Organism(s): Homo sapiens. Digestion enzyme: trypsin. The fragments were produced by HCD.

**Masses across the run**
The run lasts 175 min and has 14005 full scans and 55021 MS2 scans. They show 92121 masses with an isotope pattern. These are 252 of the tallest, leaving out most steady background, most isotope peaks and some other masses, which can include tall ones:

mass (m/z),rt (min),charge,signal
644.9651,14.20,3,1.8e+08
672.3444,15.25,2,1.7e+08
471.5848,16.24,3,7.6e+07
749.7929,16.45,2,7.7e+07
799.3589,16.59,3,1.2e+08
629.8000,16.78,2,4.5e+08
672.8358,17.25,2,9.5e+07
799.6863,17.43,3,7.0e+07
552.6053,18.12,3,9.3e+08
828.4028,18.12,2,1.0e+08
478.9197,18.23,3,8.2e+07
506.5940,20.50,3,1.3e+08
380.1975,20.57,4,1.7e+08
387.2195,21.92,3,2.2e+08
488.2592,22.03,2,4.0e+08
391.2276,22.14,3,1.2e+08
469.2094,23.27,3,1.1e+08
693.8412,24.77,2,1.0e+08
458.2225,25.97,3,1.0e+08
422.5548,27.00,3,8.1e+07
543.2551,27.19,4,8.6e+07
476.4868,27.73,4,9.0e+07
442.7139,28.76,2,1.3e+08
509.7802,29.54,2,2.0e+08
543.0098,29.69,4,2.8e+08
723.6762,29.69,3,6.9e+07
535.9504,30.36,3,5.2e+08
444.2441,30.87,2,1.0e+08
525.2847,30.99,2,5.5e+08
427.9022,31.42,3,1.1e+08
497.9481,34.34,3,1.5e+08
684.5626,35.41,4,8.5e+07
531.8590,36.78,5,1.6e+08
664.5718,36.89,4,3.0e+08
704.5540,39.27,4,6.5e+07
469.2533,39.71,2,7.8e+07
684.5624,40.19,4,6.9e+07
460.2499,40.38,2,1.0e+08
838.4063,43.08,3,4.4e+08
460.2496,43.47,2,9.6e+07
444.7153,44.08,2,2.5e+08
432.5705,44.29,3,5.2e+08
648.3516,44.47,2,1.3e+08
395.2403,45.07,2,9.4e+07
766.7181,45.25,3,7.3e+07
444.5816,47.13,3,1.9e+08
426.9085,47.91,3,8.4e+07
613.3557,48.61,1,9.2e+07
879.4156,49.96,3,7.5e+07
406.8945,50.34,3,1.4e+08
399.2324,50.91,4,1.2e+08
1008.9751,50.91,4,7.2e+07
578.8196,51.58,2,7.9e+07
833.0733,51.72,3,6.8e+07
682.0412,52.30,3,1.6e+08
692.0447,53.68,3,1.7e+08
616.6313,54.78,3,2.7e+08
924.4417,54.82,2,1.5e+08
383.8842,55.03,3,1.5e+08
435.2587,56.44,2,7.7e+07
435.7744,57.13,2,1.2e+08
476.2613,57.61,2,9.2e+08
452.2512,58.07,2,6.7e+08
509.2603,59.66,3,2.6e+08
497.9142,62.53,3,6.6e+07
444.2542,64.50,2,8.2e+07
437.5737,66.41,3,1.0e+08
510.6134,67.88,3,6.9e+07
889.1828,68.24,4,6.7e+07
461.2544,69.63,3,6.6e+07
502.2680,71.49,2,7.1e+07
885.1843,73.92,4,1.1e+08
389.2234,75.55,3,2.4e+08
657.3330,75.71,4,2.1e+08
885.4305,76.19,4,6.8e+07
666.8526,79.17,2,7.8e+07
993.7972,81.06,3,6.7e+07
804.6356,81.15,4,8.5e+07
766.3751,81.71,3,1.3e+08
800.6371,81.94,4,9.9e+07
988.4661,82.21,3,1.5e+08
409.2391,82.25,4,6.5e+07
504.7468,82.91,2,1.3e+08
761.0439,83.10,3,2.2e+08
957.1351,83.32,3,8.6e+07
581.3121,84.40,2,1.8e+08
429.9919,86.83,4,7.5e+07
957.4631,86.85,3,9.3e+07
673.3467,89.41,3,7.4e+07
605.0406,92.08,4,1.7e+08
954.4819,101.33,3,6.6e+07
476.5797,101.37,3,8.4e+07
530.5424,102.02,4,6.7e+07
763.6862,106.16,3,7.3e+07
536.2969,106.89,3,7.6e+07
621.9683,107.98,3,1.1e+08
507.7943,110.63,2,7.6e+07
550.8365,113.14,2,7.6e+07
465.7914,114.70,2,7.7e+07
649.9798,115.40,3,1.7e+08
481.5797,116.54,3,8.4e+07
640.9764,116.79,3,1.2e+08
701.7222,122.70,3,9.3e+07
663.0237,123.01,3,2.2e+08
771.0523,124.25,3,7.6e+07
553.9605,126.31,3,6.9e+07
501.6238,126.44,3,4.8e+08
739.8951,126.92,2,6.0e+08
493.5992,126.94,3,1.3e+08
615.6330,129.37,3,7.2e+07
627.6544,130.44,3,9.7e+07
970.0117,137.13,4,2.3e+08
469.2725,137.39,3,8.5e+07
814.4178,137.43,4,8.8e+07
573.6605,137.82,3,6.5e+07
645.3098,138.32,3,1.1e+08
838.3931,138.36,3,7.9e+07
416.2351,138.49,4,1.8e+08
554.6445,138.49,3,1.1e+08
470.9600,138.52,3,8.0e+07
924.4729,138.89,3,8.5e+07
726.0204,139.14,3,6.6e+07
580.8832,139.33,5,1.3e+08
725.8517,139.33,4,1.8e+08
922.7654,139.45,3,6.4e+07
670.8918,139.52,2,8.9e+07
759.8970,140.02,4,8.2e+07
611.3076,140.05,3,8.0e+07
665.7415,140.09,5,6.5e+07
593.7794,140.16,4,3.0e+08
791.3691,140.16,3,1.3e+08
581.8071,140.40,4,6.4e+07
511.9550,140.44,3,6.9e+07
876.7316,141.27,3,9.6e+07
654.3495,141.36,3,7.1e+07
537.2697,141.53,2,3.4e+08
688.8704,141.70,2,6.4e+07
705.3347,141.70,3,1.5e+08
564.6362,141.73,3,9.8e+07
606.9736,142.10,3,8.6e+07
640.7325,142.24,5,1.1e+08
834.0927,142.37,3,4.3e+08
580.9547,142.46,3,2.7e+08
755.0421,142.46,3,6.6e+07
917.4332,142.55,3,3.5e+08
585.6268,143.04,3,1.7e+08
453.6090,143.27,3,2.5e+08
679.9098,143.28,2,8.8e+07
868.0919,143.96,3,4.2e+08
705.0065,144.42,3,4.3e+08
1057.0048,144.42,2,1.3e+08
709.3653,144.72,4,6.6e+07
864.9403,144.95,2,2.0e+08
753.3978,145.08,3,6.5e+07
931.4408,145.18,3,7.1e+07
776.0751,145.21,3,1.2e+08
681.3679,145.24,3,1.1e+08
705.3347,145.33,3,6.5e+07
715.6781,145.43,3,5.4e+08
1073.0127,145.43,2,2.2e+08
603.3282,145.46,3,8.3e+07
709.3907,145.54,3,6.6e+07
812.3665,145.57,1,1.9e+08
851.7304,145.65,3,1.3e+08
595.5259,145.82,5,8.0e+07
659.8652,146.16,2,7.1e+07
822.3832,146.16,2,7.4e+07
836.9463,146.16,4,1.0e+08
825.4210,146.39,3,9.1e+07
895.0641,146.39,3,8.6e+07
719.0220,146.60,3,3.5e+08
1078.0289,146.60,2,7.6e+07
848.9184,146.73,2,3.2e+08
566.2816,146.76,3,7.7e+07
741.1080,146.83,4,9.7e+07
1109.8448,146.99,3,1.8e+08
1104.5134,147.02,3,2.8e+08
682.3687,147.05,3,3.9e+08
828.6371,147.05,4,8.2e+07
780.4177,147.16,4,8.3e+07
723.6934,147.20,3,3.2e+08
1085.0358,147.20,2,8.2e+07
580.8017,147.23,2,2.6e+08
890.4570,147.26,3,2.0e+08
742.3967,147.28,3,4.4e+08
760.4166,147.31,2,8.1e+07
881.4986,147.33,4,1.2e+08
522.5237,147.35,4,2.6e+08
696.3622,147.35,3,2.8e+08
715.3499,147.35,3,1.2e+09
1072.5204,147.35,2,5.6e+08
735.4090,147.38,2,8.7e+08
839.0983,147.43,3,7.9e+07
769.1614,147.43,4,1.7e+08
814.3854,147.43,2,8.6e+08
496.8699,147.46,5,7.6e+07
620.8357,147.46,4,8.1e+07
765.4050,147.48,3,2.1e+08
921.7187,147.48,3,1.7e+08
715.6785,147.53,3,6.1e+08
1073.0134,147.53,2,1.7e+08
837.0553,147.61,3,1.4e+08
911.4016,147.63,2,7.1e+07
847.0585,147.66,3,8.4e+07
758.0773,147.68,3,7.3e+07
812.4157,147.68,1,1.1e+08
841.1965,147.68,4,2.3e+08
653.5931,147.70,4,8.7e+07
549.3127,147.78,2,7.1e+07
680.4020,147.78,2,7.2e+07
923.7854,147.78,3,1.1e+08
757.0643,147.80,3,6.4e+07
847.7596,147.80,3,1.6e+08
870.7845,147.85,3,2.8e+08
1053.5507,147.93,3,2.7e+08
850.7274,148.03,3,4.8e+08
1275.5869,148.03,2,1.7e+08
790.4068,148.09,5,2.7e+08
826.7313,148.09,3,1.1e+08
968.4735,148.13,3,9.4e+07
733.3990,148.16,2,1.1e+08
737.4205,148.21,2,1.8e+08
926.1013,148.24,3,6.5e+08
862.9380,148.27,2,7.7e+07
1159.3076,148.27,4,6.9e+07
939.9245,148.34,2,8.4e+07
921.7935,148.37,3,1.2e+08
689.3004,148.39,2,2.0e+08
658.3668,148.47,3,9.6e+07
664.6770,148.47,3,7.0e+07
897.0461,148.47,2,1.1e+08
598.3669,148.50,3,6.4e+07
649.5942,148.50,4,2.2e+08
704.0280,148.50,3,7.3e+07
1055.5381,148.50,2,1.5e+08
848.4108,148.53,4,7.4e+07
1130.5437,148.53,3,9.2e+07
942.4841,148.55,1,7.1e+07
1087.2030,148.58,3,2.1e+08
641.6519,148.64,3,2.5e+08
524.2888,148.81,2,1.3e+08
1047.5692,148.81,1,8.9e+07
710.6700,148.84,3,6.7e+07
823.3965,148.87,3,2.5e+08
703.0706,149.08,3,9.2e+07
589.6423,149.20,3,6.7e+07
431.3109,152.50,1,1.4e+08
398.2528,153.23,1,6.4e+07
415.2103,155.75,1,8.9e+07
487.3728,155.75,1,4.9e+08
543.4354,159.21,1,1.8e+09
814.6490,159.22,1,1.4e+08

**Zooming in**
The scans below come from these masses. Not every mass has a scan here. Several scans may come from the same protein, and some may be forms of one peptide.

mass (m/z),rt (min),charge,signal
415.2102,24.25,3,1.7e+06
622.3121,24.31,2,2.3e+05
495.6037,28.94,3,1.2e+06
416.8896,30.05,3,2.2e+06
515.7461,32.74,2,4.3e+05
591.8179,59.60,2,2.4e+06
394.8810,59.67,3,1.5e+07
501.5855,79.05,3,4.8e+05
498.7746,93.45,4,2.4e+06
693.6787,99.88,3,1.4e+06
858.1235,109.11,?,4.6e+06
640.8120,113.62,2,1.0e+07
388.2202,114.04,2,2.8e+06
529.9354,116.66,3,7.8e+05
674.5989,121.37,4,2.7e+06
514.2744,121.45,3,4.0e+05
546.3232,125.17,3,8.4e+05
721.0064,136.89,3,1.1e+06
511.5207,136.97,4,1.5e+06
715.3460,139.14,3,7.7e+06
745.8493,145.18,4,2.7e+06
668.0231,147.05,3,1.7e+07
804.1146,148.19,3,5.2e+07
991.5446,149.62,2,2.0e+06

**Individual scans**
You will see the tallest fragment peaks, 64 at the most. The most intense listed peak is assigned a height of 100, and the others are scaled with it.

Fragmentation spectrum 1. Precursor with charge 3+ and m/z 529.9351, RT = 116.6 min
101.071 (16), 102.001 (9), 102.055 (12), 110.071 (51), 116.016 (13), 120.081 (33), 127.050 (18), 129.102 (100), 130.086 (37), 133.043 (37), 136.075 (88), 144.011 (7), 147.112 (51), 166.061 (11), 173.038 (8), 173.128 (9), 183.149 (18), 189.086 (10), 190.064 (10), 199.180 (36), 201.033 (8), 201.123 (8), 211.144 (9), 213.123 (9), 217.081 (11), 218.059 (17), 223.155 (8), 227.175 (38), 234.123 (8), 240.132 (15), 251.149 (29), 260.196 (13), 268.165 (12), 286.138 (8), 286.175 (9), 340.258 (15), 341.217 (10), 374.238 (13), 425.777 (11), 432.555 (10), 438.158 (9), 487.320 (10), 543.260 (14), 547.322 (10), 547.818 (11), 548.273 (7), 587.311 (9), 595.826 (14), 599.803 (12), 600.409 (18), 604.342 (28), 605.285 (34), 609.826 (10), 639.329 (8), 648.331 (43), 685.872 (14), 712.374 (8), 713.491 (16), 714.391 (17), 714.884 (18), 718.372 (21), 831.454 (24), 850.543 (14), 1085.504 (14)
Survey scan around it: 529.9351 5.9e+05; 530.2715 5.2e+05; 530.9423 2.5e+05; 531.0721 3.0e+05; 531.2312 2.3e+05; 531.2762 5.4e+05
Peptide call: C[+57.0215]GYNNEHLLLNLK (0.99)
Protein: E3 ubiquitin-protein ligase TRIM36 (TRIM36, Q9NQ86)
Fragment matches: 129.102 is y1-H2O | 136.075 is imm Y | 147.112 is y1 | 110.071 is imm H | 130.086 is y1-NH3 | 133.043 is a1 | 604.342 is y10++ | 600.409 is y5 | 218.059 is b2 | 714.391 is y12++ | 713.491 is y6 | 340.258 is internal LLL | 685.872 is y11++ | 595.826 is y10-NH3++ | 850.543 is y7 | 260.196 is y2 | 374.238 is y3 | 102.055 is imm E | 425.777 is y7++ | 341.217 is internal LLN | 487.320 is y4 | 190.064 is a2 | 547.322 is y9++ | 438.158 is b7++

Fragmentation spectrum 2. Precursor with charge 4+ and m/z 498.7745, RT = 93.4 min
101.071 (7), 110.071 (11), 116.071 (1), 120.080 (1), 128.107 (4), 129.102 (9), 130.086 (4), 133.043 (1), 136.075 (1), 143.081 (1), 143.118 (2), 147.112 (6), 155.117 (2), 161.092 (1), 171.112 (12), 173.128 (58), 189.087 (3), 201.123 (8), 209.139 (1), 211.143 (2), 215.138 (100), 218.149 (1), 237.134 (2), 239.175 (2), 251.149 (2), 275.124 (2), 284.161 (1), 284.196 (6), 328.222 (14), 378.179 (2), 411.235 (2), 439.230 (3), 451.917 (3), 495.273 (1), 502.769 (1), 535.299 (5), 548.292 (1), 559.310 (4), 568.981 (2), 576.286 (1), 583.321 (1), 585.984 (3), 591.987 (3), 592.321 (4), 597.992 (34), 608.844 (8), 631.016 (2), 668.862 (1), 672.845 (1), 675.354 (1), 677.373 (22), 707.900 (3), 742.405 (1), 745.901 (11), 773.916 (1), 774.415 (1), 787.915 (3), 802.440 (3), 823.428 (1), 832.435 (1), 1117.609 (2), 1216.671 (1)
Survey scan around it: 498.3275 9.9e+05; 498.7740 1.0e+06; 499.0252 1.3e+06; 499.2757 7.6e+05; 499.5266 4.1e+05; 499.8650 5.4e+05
Peptide call: TVSTLHHVLQRTIQC[+57.0215]AK (0.99)
Protein: Pyridoxal kinase (PDXK, O00764)
Fragment matches: 215.138 is internal TL | 173.128 is a2 | 597.992 is y15+++ | 677.373 is y11++ | 745.901 is y12++ | 110.071 is imm H | 129.102 is y1-H2O | 201.123 is b2 | 608.844 is y10++ | 101.071 is imm Q | 147.112 is y1 | 535.299 is y13+++ | 592.321 is b15+++ | 559.310 is y9++ | 130.086 is y1-NH3 | 439.230 is internal STLH | 802.440 is y13++ | 189.087 is internal ST | 451.917 is y11+++ | 568.981 is y14+++ | 251.149 is internal LH | 631.016 is y16+++ | 378.179 is y3 | 237.134 is internal HV | 275.124 is internal HH | 1117.609 is y9 | 668.862 is y11-NH3++ | 133.043 is imm C(cam) | 218.149 is y2 | 502.769 is y8++ | 209.139 is internal HV-CO | 1216.671 is y10 | 161.092 is internal ST-CO

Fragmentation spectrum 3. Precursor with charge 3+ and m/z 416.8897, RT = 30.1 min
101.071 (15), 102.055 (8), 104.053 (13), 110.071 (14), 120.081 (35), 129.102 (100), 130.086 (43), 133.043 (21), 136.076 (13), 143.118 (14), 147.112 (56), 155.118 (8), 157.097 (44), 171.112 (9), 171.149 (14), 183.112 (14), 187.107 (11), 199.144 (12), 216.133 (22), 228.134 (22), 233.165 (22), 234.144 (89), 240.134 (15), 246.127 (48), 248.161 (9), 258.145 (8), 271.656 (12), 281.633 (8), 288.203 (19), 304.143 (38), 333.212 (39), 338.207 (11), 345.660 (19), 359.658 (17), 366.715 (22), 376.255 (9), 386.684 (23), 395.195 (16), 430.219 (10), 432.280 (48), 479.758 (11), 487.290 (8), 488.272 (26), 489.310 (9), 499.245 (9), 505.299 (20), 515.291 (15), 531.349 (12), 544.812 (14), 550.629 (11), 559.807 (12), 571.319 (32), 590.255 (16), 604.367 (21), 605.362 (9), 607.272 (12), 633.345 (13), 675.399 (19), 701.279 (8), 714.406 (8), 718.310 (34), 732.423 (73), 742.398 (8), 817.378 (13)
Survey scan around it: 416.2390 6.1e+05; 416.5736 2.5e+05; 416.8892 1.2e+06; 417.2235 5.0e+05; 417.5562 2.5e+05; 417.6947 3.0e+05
Peptide call: C[+57.0215]IRC[+57.0215]QVVVSK (0.99)
Protein: E3 ubiquitin-protein ligase MIB2 (MIB2, Q96AX9)
Fragment matches: 129.102 is y1-H2O | 234.144 is y2 | 147.112 is y1 | 246.127 is a2 | 432.280 is y4 | 130.086 is y1-NH3 | 333.212 is y3 | 718.310 is b5 | 488.272 is y8++ | 216.133 is y2-H2O | 133.043 is a1 | 359.658 is b5++ | 590.255 is b4 | 101.071 is imm Q | 544.812 is y9++ | 817.378 is b6 | 531.349 is y5 | 479.758 is y8-NH3++ | 430.219 is b3 | 701.279 is b5-NH3

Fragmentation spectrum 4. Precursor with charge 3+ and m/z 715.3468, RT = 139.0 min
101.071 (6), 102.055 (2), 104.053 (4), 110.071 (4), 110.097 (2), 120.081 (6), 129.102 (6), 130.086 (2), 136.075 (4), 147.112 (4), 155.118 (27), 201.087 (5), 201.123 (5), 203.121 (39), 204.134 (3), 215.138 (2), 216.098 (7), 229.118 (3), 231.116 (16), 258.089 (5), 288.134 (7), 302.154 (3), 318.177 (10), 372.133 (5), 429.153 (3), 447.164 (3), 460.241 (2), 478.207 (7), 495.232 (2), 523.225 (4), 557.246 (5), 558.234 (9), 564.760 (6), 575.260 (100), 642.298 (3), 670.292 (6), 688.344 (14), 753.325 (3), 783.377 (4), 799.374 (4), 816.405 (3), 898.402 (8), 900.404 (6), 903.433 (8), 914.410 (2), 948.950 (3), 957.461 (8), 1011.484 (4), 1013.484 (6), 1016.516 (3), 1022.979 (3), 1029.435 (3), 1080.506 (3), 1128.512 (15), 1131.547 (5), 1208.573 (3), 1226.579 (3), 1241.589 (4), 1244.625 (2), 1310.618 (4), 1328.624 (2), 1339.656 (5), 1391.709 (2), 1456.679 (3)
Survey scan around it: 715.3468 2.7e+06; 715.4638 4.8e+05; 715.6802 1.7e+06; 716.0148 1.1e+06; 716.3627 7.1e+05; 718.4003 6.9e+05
Peptide call: VMAEANHFIDLSQIPC[+57.0215]NGK (0.99)
Protein: UDP-N-acetylglucosamine--peptide N-acetylglucosaminyltransferase 110 kDa subunit (OGT, O15294)
Fragment matches: 575.260 is y5 | 203.121 is a2 | 231.116 is b2 | 1128.512 is b10 | 688.344 is y6 | 318.177 is y3 | 558.234 is y5-NH3 | 903.433 is y8 | 957.461 is y17++ | 288.134 is y5++ | 216.098 is internal SQ | 478.207 is y4 | 1013.484 is b9 | 101.071 is imm Q | 120.081 is imm F | 900.404 is b8 | 564.760 is b10++ | 129.102 is y1-H2O | 258.089 is internal PC[+57.0215] | 372.133 is internal PC[+57.0215]N | 201.123 is internal LS | 201.087 is internal AE | 1131.547 is y10 | 104.053 is imm M | 110.071 is imm H | 799.374 is y7-NH3 | 1310.618 is b12-H2O | 147.112 is y1 | 1241.589 is b11 | 1456.679 is b13 | 816.405 is y7 | 229.118 is internal ID | 948.950 is y17-NH3++ | 302.154 is b3 | 429.153 is internal PC[+57.0215]NG | 1022.979 is y18++ | 1016.516 is y9 | 204.134 is y2 | 130.086 is y1-NH3 | 1244.625 is y11 | 1391.709 is y12 | 1328.624 is b12 | 102.055 is imm E

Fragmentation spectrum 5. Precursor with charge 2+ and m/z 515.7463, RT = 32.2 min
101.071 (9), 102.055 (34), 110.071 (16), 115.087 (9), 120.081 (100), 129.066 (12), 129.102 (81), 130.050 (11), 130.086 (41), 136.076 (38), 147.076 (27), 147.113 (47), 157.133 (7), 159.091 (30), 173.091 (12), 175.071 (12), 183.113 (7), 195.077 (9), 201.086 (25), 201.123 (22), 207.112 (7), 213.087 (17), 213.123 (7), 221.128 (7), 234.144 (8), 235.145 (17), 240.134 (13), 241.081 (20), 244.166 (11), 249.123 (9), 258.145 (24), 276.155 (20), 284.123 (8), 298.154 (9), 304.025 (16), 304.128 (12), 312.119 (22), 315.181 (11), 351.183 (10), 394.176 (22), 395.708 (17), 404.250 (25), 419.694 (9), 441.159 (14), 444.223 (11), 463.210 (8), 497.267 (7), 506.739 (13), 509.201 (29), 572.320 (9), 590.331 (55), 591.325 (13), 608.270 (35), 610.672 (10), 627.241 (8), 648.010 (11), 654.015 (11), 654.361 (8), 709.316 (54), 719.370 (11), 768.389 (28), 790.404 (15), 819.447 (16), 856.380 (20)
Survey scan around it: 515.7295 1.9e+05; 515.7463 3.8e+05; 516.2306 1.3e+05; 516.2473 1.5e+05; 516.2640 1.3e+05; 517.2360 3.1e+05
Peptide call: [-17.0265]-QEAEWKEK (0.99)
Protein: Clathrin light chain A (CLTA, P09496)
Fragment matches: 129.102 is y1-H2O | 590.331 is y4 | 147.113 is y1 | 130.086 is y1-NH3 | 102.055 is imm E | 159.091 is imm W | 404.250 is y3 | 258.145 is y2-H2O | 312.119 is b3 | 241.081 is b2 | 276.155 is y2 | 395.708 is y6++ | 213.087 is a2 | 790.404 is y6 | 441.159 is b4 | 506.739 is prec-H2O++ | 444.223 is internal EWK | 719.370 is y5 | 351.183 is y5-H2O++ | 101.071 is imm Q | 572.320 is y4-H2O | 284.123 is a3 | 627.241 is b5
Likely interfering peptide: SSFTVDC[+57.0215]SK, 2+, precursor 515.73. Ions: 175.071 is b2 | 234.144 is y2 | 394.176 is y3 | 509.201 is y4 | 608.270 is y5 | 709.316 is y6 | 856.380 is y7

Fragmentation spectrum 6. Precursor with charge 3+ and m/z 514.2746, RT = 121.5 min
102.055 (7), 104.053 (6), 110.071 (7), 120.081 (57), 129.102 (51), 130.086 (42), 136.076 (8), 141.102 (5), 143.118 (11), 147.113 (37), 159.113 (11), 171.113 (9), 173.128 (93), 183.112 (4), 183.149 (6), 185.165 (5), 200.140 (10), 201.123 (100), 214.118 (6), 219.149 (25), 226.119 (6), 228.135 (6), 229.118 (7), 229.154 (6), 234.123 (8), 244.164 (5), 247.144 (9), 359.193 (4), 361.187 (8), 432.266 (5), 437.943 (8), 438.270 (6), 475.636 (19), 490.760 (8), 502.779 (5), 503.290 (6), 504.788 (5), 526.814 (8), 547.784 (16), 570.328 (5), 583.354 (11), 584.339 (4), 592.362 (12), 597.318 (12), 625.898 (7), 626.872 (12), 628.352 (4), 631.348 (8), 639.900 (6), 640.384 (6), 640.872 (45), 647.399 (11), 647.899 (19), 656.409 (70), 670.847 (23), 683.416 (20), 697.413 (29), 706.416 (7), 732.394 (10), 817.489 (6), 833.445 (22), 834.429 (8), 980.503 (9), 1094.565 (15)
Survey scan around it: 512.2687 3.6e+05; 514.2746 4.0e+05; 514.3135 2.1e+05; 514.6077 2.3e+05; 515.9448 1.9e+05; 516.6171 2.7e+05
Peptide call: SLFVNFTTQAERK (0.99)
Protein: Protein furry homolog (FRY, Q5TBA9)
Fragment matches: 201.123 is b2 | 173.128 is a2 | 120.081 is imm F | 129.102 is y1-H2O | 130.086 is y1-NH3 | 147.113 is y1 | 219.149 is internal FV-CO | 670.847 is y11++ | 833.445 is y7 | 547.784 is y9++ | 1094.565 is y9 | 597.318 is y10++ | 732.394 is y6 | 247.144 is internal FV | 980.503 is y8 | 490.760 is y8++ | 631.348 is y5 | 361.187 is internal FVN | 102.055 is imm E | 214.118 is internal VN | 503.290 is y4 | 183.112 is b2-H2O

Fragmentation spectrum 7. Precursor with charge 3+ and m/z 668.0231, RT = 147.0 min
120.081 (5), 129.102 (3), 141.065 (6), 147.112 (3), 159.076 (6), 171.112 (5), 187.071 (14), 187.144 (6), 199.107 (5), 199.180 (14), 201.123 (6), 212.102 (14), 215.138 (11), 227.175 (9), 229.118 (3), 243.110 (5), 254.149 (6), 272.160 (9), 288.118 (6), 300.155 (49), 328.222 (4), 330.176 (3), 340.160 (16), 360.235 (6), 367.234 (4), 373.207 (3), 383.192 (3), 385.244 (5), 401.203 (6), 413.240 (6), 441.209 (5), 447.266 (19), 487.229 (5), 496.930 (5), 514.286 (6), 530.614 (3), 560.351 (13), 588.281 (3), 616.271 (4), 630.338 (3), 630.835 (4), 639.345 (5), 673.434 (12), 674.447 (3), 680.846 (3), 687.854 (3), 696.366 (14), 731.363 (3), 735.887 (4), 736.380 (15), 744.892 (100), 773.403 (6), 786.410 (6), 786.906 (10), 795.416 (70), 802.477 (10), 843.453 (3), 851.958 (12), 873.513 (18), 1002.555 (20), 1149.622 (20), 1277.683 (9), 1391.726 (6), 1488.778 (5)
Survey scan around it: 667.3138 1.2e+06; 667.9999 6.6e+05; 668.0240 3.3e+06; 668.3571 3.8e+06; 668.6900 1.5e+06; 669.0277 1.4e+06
Peptide call: ADIITPNQFEAELLSGRK (0.99)
Protein: Pyridoxal kinase (PDXK, O00764)
Fragment matches: 744.892 is y13++ | 795.416 is y14++ | 300.155 is b3 | 1149.622 is y10 | 1002.555 is y9 | 447.266 is y4 | 873.513 is y8 | 340.160 is internal PNQ | 736.380 is y13-NH3++ | 199.180 is internal II-CO | 212.102 is internal PN | 187.071 is b2 | 696.366 is y12++ | 560.351 is y5 | 673.434 is y6 | 851.958 is y15++ | 215.138 is internal IT | 802.477 is y7 | 786.906 is y14-NH3++ | 272.160 is a3 | 1277.683 is y11 | 227.175 is internal II | 201.123 is internal LS | 1391.726 is y12 | 786.410 is y14-H2O++ | 187.144 is internal IT-CO | 413.240 is b4 | 514.286 is b5 | 360.235 is y3 | 159.076 is a2 | 120.081 is imm F | 385.244 is a4 | 199.107 is internal TP | 1488.778 is y13 | 441.209 is internal TPNQ | 487.229 is internal PNQF | 243.110 is internal NQ | 171.112 is internal TP-CO | 639.345 is y11++ | 616.271 is internal PNQFE | 630.835 is y11-NH3++ | 328.222 is internal IIT | 735.887 is y13-H2O++ | 229.118 is internal DI | 687.854 is y12-NH3++ | 630.338 is y11-H2O++ | 129.102 is y1-H2O | 843.453 is y15-NH3++ | 147.112 is y1

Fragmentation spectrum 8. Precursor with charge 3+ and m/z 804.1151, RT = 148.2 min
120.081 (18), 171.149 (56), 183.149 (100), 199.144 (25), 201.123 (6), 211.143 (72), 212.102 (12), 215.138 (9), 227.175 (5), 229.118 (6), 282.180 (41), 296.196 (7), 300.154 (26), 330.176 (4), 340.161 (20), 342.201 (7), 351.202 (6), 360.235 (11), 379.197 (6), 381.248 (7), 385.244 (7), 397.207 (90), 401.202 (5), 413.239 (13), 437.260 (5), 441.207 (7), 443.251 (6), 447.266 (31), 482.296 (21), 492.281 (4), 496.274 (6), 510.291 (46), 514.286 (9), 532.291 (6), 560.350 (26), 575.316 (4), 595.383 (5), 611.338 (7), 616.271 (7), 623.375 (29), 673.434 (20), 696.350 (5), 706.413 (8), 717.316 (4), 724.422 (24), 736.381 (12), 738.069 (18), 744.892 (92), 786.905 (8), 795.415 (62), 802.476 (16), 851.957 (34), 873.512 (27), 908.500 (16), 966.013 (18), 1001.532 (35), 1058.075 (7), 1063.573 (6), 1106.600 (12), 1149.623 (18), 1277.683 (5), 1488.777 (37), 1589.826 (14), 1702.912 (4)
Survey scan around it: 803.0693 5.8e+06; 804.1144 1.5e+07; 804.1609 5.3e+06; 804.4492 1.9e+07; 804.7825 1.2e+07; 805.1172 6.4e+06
Against scan 7, the neutral mass is about 408.28 Da heavier. The peaks in common include that scan's y7, y8, y10, y11, y13, y13++, y14++ and y15++.
Peptide call: VVPLADIITPNQFEAELLSGRK (0.99)
Protein: Pyridoxal kinase (PDXK, O00764)
Fragment matches: 183.149 is internal PL-CO | 744.892 is y13++ | 397.207 is internal PLAD | 211.143 is internal PL | 795.415 is y14++ | 171.149 is a2 | 510.291 is internal PLADI | 282.180 is internal PLA | 1488.777 is y13 | 1001.532 is y18++ | 851.957 is y15++ | 447.266 is y4 | 623.375 is internal PLADII | 873.512 is y8 | 300.154 is internal LAD | 560.350 is y5 | 199.144 is b2 | 673.434 is y6 | 340.161 is internal PNQ | 738.069 is y20+++ | 120.081 is imm F | 1149.623 is y10 | 966.013 is y17++ | 908.500 is y16++ | 802.476 is y7 | 1589.826 is y14 | 413.239 is internal LADI | 212.102 is internal PN | 736.381 is y13-NH3++ | 1106.600 is y20++ | 360.235 is y3 | 215.138 is internal IT | 786.905 is y14-NH3++ | 342.201 is internal DII | 1058.075 is y19++ | 441.207 is internal TPNQ | 381.248 is internal VPLA | 616.271 is internal PNQFE | 296.196 is b3 | 229.118 is internal DI | 201.123 is internal LS | 443.251 is internal DIIT | 437.260 is y8++ | 1277.683 is y11 | 227.175 is internal II | 1702.912 is y15 | 575.316 is y10++

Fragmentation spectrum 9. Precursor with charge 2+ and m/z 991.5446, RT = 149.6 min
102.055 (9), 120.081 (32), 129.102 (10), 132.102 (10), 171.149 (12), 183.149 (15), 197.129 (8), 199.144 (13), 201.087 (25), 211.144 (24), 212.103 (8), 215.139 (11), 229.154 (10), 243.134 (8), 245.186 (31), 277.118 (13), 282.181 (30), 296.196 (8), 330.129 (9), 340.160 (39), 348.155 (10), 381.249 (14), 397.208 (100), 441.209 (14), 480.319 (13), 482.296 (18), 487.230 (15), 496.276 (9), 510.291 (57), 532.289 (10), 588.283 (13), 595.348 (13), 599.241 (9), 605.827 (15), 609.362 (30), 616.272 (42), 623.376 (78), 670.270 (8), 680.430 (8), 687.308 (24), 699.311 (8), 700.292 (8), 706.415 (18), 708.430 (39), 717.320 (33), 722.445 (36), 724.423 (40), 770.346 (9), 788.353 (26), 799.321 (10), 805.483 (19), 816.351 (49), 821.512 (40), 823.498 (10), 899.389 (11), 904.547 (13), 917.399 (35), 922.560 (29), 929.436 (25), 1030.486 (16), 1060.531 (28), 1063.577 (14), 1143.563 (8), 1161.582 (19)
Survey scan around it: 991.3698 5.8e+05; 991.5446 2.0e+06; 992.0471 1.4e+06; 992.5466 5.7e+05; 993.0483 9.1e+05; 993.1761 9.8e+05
Relative to scan 8, the neutral mass is about 428.25 Da lighter. Shared peaks include scan 8's b2 and b3. Moved by the same mass: that scan's y5 to 132.102 (y1 here), y6 to 245.186 (y2 here), y13 to 1060.531 (y9 here), y14 to 1161.582 (y10 here).
Peptide call: VVPLADIITPNQFEAELL (0.99)
Protein: Pyridoxal kinase (PDXK, O00764)
Fragment matches: 397.208 is internal PLAD | 623.376 is internal PLADII | 510.291 is internal PLADI | 616.272 is internal PNQFE | 821.512 is b8 | 708.430 is b7 | 340.160 is internal PNQ | 120.081 is imm F | 245.186 is y2 | 282.181 is internal PLA | 922.560 is b9 | 1060.531 is y9 | 687.308 is internal PNQFEA | 1161.582 is y10 | 487.230 is internal PNQF | 441.209 is internal TPNQ | 381.249 is internal VPLA | 199.144 is b2 | 595.348 is b6 | 904.547 is b9-H2O | 480.319 is b5 | 171.149 is a2 | 348.155 is internal FEA | 132.102 is y1 | 330.129 is internal EAE | 102.055 is imm E | 680.430 is a7 | 1143.563 is y10-H2O | 296.196 is b3

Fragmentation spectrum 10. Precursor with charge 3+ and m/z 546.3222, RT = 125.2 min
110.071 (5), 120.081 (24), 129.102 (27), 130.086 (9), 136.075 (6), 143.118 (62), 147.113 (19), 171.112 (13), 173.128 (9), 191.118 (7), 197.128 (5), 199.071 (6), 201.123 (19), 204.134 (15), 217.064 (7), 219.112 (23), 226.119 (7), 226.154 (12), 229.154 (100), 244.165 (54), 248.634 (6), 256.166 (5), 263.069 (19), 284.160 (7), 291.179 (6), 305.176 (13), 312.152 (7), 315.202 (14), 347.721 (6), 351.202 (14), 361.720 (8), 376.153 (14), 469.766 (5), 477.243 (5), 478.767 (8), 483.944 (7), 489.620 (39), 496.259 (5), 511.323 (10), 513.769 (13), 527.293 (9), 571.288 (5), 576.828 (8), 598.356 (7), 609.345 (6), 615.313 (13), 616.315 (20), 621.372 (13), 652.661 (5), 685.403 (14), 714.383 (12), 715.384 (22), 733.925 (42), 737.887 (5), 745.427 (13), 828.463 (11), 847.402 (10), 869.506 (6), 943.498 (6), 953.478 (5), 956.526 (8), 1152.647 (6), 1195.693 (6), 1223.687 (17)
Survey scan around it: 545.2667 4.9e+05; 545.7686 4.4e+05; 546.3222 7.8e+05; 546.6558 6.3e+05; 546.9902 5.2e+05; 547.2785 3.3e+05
Peptide call: GLPQNRIIFSPVAPK (0.99)
Protein: UDP-N-acetylglucosamine--peptide N-acetylglucosaminyltransferase 110 kDa subunit (OGT, O15294)
Fragment matches: 143.118 is a2 | 244.165 is y2 | 733.925 is y13++ | 489.620 is y13+++ | 129.102 is y1-H2O | 120.081 is imm F | 147.113 is y1 | 1223.687 is b11 | 685.403 is y12++ | 315.202 is y3 | 745.427 is y7 | 621.372 is y11++ | 171.112 is b2 | 226.154 is y2-H2O | 511.323 is y5 | 130.086 is y1-NH3 | 284.160 is internal SPV | 598.356 is y6 | 609.345 is internal PQNRI | 1195.693 is a11 | 256.166 is y5++ | 496.259 is internal PQNR

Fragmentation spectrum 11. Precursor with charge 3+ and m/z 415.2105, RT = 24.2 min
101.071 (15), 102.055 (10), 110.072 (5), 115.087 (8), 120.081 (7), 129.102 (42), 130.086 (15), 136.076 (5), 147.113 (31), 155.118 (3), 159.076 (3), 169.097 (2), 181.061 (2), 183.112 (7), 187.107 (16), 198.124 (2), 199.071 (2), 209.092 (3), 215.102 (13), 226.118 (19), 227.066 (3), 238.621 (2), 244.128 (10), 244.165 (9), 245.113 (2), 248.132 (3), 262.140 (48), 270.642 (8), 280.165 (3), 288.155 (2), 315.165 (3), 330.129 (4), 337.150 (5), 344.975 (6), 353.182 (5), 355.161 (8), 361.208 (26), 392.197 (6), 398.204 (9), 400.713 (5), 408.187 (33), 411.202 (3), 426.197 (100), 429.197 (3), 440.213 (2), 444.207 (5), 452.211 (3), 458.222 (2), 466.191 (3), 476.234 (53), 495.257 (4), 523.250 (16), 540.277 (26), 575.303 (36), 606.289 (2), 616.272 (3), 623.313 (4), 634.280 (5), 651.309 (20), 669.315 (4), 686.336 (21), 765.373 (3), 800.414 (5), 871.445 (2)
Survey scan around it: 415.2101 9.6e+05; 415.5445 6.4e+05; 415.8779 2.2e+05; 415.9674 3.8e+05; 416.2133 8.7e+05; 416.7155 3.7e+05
Peptide call: EDKAPQVDVDK (0.99)
Protein: Glycine--tRNA ligase (GARS1, P41250)
Fragment matches: 426.197 is b4-H2O | 476.234 is y4 | 262.140 is y2 | 129.102 is y1-H2O | 575.303 is y5 | 147.113 is y1 | 361.208 is y3 | 686.336 is y6-NH3 | 651.309 is b6-H2O | 226.118 is internal PQ | 523.250 is b5-H2O | 187.107 is internal VD-CO | 130.086 is y1-NH3 | 101.071 is imm Q | 215.102 is internal VD | 102.055 is a1 | 244.128 is y2-H2O | 355.161 is b3-H2O | 392.197 is y7-NH3++ | 444.207 is b4 | 800.414 is y7 | 400.713 is y7++ | 669.315 is b6 | 330.129 is internal DVD | 429.197 is internal VDVD | 315.165 is internal DKA | 227.066 is b2-H2O | 440.213 is internal PQVD | 245.113 is y2-NH3 | 198.124 is internal PQ-CO | 458.222 is y4-H2O | 288.155 is y5++ | 871.445 is y8 | 238.621 is y4++ | 169.097 is internal AP

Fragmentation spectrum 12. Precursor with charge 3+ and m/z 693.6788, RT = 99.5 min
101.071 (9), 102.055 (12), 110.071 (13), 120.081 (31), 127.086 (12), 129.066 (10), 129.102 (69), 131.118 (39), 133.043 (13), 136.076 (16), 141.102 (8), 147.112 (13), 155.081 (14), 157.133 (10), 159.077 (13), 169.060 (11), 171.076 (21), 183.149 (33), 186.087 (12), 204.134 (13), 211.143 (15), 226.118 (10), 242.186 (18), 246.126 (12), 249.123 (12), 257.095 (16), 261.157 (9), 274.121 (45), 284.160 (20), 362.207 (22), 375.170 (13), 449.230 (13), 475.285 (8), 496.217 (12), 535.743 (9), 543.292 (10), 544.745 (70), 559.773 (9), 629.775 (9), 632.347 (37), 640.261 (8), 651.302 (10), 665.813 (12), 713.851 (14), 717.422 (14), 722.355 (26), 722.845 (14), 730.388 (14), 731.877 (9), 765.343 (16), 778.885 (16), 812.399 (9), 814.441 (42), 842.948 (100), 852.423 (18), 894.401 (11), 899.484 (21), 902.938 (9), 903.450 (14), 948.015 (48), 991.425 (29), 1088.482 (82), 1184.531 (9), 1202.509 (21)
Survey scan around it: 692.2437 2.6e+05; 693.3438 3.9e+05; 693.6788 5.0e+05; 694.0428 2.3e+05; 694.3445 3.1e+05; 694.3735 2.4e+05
Peptide call: LC[+57.0215]TFILKNPPENSDSGTGK isolated at M+1 (0.99)
Protein: Eukaryotic translation initiation factor 5 (EIF5, P55010)
Fragment matches: 1088.482 is y11 | 544.745 is y11++ | 129.102 is y1-H2O | 274.121 is b2 | 120.081 is imm F | 991.425 is y10 | 722.355 is y14++ | 362.207 is y4 | 1202.509 is y12 | 852.423 is y16++ | 778.885 is y15++ | 765.343 is y8 | 713.851 is y14-NH3++ | 730.388 is b6-H2O | 449.230 is y5 | 204.134 is y2 | 133.043 is imm C(cam) | 375.170 is b3 | 147.112 is y1 | 665.813 is y13++ | 246.126 is a2 | 496.217 is y10++ | 102.055 is imm E | 651.302 is y7 | 1184.531 is y12-H2O | 535.743 is y11-H2O++

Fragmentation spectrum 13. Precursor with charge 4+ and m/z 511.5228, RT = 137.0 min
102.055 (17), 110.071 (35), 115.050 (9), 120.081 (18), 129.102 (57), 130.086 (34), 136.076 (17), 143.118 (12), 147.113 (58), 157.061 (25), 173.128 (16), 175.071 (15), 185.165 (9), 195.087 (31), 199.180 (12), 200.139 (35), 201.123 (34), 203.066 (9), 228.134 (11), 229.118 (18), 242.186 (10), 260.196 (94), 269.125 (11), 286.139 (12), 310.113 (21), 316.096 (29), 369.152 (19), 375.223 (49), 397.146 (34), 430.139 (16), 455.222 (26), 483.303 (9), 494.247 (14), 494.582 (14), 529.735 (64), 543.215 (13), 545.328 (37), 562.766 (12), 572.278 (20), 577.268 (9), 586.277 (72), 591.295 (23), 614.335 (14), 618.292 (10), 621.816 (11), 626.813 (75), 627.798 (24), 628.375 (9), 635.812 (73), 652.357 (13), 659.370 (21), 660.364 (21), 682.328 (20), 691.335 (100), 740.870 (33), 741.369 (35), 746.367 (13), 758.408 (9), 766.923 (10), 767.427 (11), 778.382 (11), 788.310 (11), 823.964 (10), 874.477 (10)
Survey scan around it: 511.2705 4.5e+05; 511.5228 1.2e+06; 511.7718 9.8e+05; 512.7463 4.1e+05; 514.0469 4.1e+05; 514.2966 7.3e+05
Peptide call: SN[+0.9840]GHIYDNRIVLNGIDLK isolated at M+1 (0.90)
Protein: UDP-N-acetylglucosamine--peptide N-acetylglucosaminyltransferase 110 kDa subunit (OGT, O15294)
Fragment matches: 260.196 is y2 | 635.812 is b11++ | 586.277 is b10++ | 529.735 is b9++ | 147.113 is y1 | 129.102 is y1-H2O | 375.223 is y3 | 545.328 is y5 | 110.071 is imm H | 200.139 is internal LN-CO | 397.146 is b4 | 130.086 is y1-NH3 | 201.123 is internal ID-CO | 195.087 is internal GH | 310.113 is internal N[+0.9840]GH | 659.370 is y6 | 369.152 is a4 | 229.118 is internal ID | 136.076 is imm Y | 175.071 is a2 | 286.139 is internal GID | 228.134 is internal LN | 767.427 is y13++ iso1 | 242.186 is y2-H2O | 766.923 is y13++ | 577.268 is b10-H2O++ | 758.408 is y13-NH3++ | 483.303 is internal NRIV | 203.066 is b2

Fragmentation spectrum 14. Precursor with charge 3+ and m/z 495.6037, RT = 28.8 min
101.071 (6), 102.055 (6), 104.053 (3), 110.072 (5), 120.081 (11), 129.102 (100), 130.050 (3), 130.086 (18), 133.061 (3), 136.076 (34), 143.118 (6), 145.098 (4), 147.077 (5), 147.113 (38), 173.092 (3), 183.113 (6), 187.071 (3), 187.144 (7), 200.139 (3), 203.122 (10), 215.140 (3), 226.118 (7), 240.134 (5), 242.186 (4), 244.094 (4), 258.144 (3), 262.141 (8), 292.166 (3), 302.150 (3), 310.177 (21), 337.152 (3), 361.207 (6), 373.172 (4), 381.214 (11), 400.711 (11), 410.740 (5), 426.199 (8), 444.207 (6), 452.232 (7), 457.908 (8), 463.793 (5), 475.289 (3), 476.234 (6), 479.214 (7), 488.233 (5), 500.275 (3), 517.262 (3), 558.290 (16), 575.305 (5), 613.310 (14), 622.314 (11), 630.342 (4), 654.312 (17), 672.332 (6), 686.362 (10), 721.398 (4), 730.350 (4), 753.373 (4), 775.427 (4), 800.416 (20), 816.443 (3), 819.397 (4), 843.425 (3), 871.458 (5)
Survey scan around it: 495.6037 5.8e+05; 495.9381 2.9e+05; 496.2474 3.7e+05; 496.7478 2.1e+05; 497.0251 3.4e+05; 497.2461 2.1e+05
Compared with scan 11, this peptide measures about 241.18 Da heavier. Recurring here: that scan's y1, y2, y3, y4, y5, y7, y7++ and y8.
Peptide call: LKEDKAPQVDVDK (0.99)
Protein: Glycine--tRNA ligase (GARS1, P41250)
Fragment matches: 129.102 is y1-H2O | 147.113 is y1 | 800.416 is y7 | 130.086 is y1-NH3 | 654.312 is internal PQVDVD | 613.310 is y11-H2O++ | 400.711 is y7++ | 622.314 is y11++ | 686.362 is y12++ | 457.908 is y12+++ | 262.141 is y2 | 101.071 is imm Q | 361.207 is y3 | 476.234 is y4 | 444.207 is internal EDKA | 102.055 is imm E | 575.305 is y5 | 871.458 is y8 | 373.172 is internal KED | 242.186 is b2 | 500.275 is y9++

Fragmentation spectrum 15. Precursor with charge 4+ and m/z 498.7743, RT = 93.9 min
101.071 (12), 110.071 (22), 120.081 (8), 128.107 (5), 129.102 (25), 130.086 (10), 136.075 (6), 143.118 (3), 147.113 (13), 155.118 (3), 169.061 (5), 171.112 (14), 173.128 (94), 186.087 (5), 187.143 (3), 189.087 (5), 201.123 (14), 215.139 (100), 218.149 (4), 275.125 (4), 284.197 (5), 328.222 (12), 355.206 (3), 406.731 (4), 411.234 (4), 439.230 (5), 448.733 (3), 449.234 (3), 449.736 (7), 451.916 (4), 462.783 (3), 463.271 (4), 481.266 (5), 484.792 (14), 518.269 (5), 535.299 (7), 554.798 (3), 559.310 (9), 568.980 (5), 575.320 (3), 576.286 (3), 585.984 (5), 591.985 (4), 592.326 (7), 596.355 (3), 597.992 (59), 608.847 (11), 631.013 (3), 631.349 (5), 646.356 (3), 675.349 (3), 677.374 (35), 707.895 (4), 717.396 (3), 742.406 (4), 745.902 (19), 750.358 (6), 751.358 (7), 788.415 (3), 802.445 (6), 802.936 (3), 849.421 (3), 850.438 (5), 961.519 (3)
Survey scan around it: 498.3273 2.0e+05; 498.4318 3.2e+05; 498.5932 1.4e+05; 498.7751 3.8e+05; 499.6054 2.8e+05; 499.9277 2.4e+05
Same precursor as scan 2. The peaks in common include scan 2's y11++, y11+++, y12++, y13++, y13+++, y14+++, y15+++ and y16+++.
Peptide call: TVSTLHHVLQRTIQC[+57.0215]AK (0.99)
Protein: Pyridoxal kinase (PDXK, O00764)
Fragment matches: 215.139 is internal TL | 173.128 is a2 | 597.992 is y15+++ | 677.374 is y11++ | 129.102 is y1-H2O | 110.071 is imm H | 745.902 is y12++ | 201.123 is b2 | 147.113 is y1 | 101.071 is imm Q | 608.847 is y10++ | 130.086 is y1-NH3 | 559.310 is y9++ | 535.299 is y13+++ | 802.445 is y13++ | 439.230 is internal STLH | 568.980 is y14+++ | 189.087 is internal ST | 631.349 is y16+++ iso1 | 451.916 is y11+++ | 218.149 is y2 | 275.125 is internal HH | 631.013 is y16+++ | 187.143 is internal TL-CO

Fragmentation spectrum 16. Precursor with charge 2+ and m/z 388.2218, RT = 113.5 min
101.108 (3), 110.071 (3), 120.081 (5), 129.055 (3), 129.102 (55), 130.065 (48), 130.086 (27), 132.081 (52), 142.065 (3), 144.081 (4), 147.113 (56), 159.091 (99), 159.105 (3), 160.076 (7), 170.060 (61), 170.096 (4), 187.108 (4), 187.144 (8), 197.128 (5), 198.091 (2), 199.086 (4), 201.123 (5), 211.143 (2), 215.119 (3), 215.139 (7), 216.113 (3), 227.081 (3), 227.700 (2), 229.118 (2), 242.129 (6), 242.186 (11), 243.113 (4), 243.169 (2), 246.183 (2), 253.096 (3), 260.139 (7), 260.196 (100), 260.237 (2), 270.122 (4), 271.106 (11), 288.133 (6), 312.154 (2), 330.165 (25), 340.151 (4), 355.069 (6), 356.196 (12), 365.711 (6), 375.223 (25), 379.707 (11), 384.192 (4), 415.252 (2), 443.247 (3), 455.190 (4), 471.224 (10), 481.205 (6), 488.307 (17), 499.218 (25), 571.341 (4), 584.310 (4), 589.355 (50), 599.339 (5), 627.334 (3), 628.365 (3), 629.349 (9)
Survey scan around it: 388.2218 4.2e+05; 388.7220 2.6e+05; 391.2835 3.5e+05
Peptide call: not identified

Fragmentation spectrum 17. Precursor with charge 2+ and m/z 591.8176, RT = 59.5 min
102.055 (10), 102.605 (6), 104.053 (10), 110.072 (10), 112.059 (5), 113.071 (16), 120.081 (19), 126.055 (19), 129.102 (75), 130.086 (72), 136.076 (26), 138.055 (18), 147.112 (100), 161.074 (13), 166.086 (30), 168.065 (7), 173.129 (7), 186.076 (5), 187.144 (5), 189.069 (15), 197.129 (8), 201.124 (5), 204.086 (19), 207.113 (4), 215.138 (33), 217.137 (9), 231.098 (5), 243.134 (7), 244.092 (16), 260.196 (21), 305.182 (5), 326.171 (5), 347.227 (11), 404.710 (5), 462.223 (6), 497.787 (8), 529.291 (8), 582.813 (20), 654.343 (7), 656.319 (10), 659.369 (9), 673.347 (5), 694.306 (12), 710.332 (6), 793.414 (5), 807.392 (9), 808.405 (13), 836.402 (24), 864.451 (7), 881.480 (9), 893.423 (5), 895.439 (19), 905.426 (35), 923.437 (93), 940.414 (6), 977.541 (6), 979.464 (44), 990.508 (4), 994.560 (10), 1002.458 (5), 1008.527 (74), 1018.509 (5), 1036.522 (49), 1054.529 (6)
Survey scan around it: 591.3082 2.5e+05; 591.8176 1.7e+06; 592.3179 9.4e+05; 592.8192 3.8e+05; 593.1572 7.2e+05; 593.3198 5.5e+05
Peptide call: GMLARGSYSIK (0.99)
Protein: Rho GDP-dissociation inhibitor 1 (ARHGDIA, P52565)
Fragment matches: 147.112 is y1 | 923.437 is b9 | 129.102 is y1-H2O | 1008.527 is a10 | 130.086 is y1-NH3 | 1036.522 is b10 | 905.426 is b9-H2O | 136.076 is imm Y | 836.402 is b8 | 260.196 is y2 | 582.813 is prec-H2O++ | 895.439 is a9 | 189.069 is b2 | 161.074 is a2 | 808.405 is a8 | 347.227 is y3 | 104.053 is imm M | 994.560 is y9 | 656.319 is b7-NH3 | 881.480 is y8 | 497.787 is y9++ | 529.291 is b5 | 654.343 is y6 | 173.129 is internal SI-CO | 864.451 is y8-NH3 | 462.223 is b9++ | 977.541 is y9-NH3 | 673.347 is b7 | 201.124 is internal SI | 1018.509 is b10-H2O | 793.414 is y7-NH3

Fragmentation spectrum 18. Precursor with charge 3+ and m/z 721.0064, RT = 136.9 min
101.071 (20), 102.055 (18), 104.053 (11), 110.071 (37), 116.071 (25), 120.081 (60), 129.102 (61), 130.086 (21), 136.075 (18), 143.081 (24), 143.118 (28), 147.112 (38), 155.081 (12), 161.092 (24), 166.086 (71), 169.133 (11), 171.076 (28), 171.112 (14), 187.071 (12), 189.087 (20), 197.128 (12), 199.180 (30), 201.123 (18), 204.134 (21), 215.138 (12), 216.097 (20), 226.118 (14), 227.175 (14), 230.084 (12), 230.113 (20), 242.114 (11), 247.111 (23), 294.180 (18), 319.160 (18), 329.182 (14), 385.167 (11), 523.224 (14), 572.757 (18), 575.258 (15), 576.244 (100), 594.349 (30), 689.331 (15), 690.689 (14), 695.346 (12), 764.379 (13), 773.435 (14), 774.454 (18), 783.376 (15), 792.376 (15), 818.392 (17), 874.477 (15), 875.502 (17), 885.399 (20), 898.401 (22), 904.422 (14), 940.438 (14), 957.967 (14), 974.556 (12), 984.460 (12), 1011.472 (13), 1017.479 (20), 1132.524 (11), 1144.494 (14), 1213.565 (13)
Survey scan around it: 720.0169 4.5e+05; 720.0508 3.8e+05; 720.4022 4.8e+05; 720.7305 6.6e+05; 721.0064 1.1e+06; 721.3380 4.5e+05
Peptide call: VM[+15.9949]AEANHFIDLSQIPC[+57.0215]N[+0.9840]GK (0.99)
Protein: UDP-N-acetylglucosamine--peptide N-acetylglucosaminyltransferase 110 kDa subunit (OGT, O15294)
Fragment matches: 576.244 is y5 | 129.102 is y1-H2O | 120.081 is imm F | 147.112 is y1 | 110.071 is imm H | 247.111 is b2 | 204.134 is y2 | 130.086 is y1-NH3 | 101.071 is imm Q | 102.055 is imm E | 572.757 is b10++ | 319.160 is y3 | 689.331 is y6 | 904.422 is y8 | 329.182 is internal LSQ | 1144.494 is b10 | 1011.472 is b9-H2O | 104.053 is imm M | 1132.524 is y10 | 385.167 is b7++

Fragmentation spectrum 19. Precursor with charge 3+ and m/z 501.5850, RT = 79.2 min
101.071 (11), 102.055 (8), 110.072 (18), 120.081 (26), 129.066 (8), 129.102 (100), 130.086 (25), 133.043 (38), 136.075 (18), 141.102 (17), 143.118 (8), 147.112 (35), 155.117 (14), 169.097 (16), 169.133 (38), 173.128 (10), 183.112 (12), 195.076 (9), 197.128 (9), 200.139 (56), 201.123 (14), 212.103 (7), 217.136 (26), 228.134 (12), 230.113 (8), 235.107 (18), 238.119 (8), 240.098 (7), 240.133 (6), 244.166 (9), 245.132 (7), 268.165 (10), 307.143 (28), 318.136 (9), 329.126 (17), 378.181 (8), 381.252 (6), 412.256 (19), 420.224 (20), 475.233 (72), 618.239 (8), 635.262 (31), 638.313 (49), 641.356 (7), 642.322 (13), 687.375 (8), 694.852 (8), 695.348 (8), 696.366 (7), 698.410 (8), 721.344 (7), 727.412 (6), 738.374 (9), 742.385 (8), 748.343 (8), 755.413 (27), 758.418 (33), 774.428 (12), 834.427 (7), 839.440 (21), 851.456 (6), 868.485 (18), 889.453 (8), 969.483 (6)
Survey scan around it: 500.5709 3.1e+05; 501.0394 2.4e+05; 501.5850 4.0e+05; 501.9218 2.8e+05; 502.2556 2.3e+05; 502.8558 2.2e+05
Peptide call: NIERELIC[+57.0215]PAC[+57.0215]K (0.99)
Protein: E3 ubiquitin-protein ligase TRIM36 (TRIM36, Q9NQ86)
Fragment matches: 129.102 is y1-H2O | 475.233 is y4 | 200.139 is a2 | 638.313 is y10++ | 133.043 is imm C(cam) | 147.112 is y1 | 635.262 is y5 | 307.143 is y2 | 755.413 is b6 | 130.086 is y1-NH3 | 868.485 is b7 | 329.126 is internal C[+57.0215]PA | 642.322 is b5 | 228.134 is b2 | 318.136 is y5++ | 738.374 is b6-NH3 | 102.055 is imm E | 238.119 is y4++ | 618.239 is y5-NH3 | 378.181 is y3 | 695.348 is y11++ iso1 | 748.343 is y6 | 694.852 is y11++ | 851.456 is b7-NH3 | 727.412 is a6

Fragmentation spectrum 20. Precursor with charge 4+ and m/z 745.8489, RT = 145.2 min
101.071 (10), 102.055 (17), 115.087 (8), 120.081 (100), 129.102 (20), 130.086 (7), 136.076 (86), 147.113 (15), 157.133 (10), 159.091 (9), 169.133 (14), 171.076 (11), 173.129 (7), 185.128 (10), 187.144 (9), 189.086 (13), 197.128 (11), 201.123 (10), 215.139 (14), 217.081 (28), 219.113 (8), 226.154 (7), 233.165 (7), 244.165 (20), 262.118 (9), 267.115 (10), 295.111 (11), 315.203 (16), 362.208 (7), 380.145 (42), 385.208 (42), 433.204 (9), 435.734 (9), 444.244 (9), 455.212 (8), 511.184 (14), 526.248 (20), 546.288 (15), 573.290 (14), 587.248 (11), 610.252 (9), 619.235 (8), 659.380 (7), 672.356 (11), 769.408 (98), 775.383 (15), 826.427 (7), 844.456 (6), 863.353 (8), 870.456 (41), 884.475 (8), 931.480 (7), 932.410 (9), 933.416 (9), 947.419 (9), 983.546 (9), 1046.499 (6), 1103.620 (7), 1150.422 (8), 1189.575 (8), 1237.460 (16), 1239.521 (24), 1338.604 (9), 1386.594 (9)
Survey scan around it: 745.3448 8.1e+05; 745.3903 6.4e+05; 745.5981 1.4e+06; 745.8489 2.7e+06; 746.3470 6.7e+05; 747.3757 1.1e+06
Peptide call: TDYMVGSYGPRAEEYEFLTPVEEAPK isolated at M+2 (0.99)
Protein: Rho GDP-dissociation inhibitor 1 (ARHGDIA, P52565)
Fragment matches: 120.081 is imm F | 769.408 is y7 | 136.076 is imm Y | 380.145 is b3 | 385.208 is y7++ | 870.456 is y8 | 217.081 is b2 | 244.165 is y2 | 129.102 is y1-H2O | 526.248 is internal PVEEA | 102.055 is imm E | 315.203 is y3 | 147.113 is y1 | 215.139 is internal LT | 573.290 is y5 | 169.133 is internal PV-CO | 511.184 is b4 | 189.086 is a2 | 672.356 is y6 | 197.128 is internal PV | 295.111 is internal YM | 267.115 is internal YM-CO | 610.252 is b5 | 444.244 is y4 | 187.144 is internal LT-CO | 435.734 is y8++ | 983.546 is y9 | 455.212 is internal PVEE | 130.086 is y1-NH3 | 226.154 is y2-H2O | 362.208 is internal FLT

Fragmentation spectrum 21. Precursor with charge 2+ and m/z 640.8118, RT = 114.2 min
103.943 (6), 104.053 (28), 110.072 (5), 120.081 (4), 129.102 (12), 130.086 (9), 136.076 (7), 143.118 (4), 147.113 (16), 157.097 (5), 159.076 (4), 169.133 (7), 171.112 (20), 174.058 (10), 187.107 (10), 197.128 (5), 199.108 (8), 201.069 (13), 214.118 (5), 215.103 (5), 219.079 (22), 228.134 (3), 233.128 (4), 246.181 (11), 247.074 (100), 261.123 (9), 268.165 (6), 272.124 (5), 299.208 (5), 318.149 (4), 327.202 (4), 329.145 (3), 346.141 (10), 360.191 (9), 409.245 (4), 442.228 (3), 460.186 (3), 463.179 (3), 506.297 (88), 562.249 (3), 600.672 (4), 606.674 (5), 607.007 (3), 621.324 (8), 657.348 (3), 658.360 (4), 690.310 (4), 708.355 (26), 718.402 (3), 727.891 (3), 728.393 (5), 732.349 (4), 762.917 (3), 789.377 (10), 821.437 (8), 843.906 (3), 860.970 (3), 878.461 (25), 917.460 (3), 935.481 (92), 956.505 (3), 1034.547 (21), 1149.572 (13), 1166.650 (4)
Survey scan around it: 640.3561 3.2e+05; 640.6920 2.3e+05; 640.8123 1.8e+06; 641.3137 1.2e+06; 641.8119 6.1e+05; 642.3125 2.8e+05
Peptide call: MDVGGLSDPYVK (0.99)
Protein: Synaptotagmin-1 (SYT1, P21579) (or a close relative)
Fragment matches: 247.074 is b2 | 935.481 is y9 | 506.297 is y4 | 104.053 is imm M | 708.355 is y6 | 878.461 is y8 | 219.079 is a2 | 1034.547 is y10 | 171.112 is internal GL | 147.113 is y1 | 1149.572 is y11 | 129.102 is y1-H2O | 246.181 is y2 | 346.141 is b3 | 187.107 is internal DV-CO | 130.086 is y1-NH3 | 261.123 is internal PY | 360.191 is internal PYV | 821.437 is y7 | 621.324 is y5 | 136.076 is imm Y | 272.124 is internal DVG | 215.103 is internal DV | 214.118 is internal VGG | 157.097 is internal VG | 233.128 is internal PY-CO | 143.118 is internal GL-CO | 409.245 is y3 | 318.149 is a3 | 327.202 is internal VGGL | 460.186 is b5 | 329.145 is internal DVGG | 228.134 is internal GGL | 463.179 is internal SDPY

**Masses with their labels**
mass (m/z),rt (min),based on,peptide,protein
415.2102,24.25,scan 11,EDKAPQVDVDK,GARS1
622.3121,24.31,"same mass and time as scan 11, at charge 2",EDKAPQVDVDK,GARS1
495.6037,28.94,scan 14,LKEDKAPQVDVDK,GARS1
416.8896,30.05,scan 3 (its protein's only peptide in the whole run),C[+57.0215]IRC[+57.0215]QVVVSK,MIB2 (rests on one peptide)
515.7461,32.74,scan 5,[-17.0265]-QEAEWKEK,CLTA
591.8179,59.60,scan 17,GMLARGSYSIK,ARHGDIA
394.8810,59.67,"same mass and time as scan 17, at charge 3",GMLARGSYSIK,ARHGDIA
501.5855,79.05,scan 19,NIERELIC[+57.0215]PAC[+57.0215]K,TRIM36
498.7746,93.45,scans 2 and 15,TVSTLHHVLQRTIQC[+57.0215]AK,PDXK
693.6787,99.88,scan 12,LC[+57.0215]TFILKNPPENSDSGTGK isolated at M+1,EIF5
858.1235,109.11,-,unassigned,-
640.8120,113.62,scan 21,MDVGGLSDPYVK,SYT1 (or a close relative)
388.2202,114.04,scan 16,unassigned,-
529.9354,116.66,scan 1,C[+57.0215]GYNNEHLLLNLK,TRIM36
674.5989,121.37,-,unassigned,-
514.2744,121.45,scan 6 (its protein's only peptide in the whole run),SLFVNFTTQAERK,FRY (rests on one peptide)
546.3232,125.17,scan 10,GLPQNRIIFSPVAPK,OGT
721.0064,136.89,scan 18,VM[+15.9949]AEANHFIDLSQIPC[+57.0215]N[+0.9840]GK,OGT
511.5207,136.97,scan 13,SN[+0.9840]GHIYDNRIVLNGIDLK isolated at M+1,OGT
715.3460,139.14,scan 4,VMAEANHFIDLSQIPC[+57.0215]NGK,OGT
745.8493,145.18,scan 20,TDYMVGSYGPRAEEYEFLTPVEEAPK isolated at M+2,ARHGDIA
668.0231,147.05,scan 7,ADIITPNQFEAELLSGRK,PDXK
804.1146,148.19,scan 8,VVPLADIITPNQFEAELLSGRK,PDXK
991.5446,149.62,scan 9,VVPLADIITPNQFEAELL,PDXK

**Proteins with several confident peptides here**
- Scans 1 and 19: 2 peptides of E3 ubiquitin-protein ligase TRIM36 (TRIM36, Q9NQ86). These scans cover residues 26-37 and 521-533 of its 728 residues.
- Scans 2, 7, 8, 9 and 15: 4 peptides of Pyridoxal kinase (PDXK, O00764). These scans cover residues 140-161 and 259-275 of its 312 residues.
- Scans 4, 10, 13 and 18: 3 peptides of UDP-N-acetylglucosamine--peptide N-acetylglucosaminyltransferase 110 kDa subunit (OGT, O15294). These scans cover residues 605-623, 725-742 and 894-908 of its 1046 residues.
- Scans 11 and 14: 2 peptides of Glycine--tRNA ligase (GARS1, P41250). These scans cover residues 81-93 of its 739 residues.
- Scans 17 and 20: 2 peptides of Rho GDP-dissociation inhibitor 1 (ARHGDIA, P52565). These scans cover residues 142-178 of its 204 residues.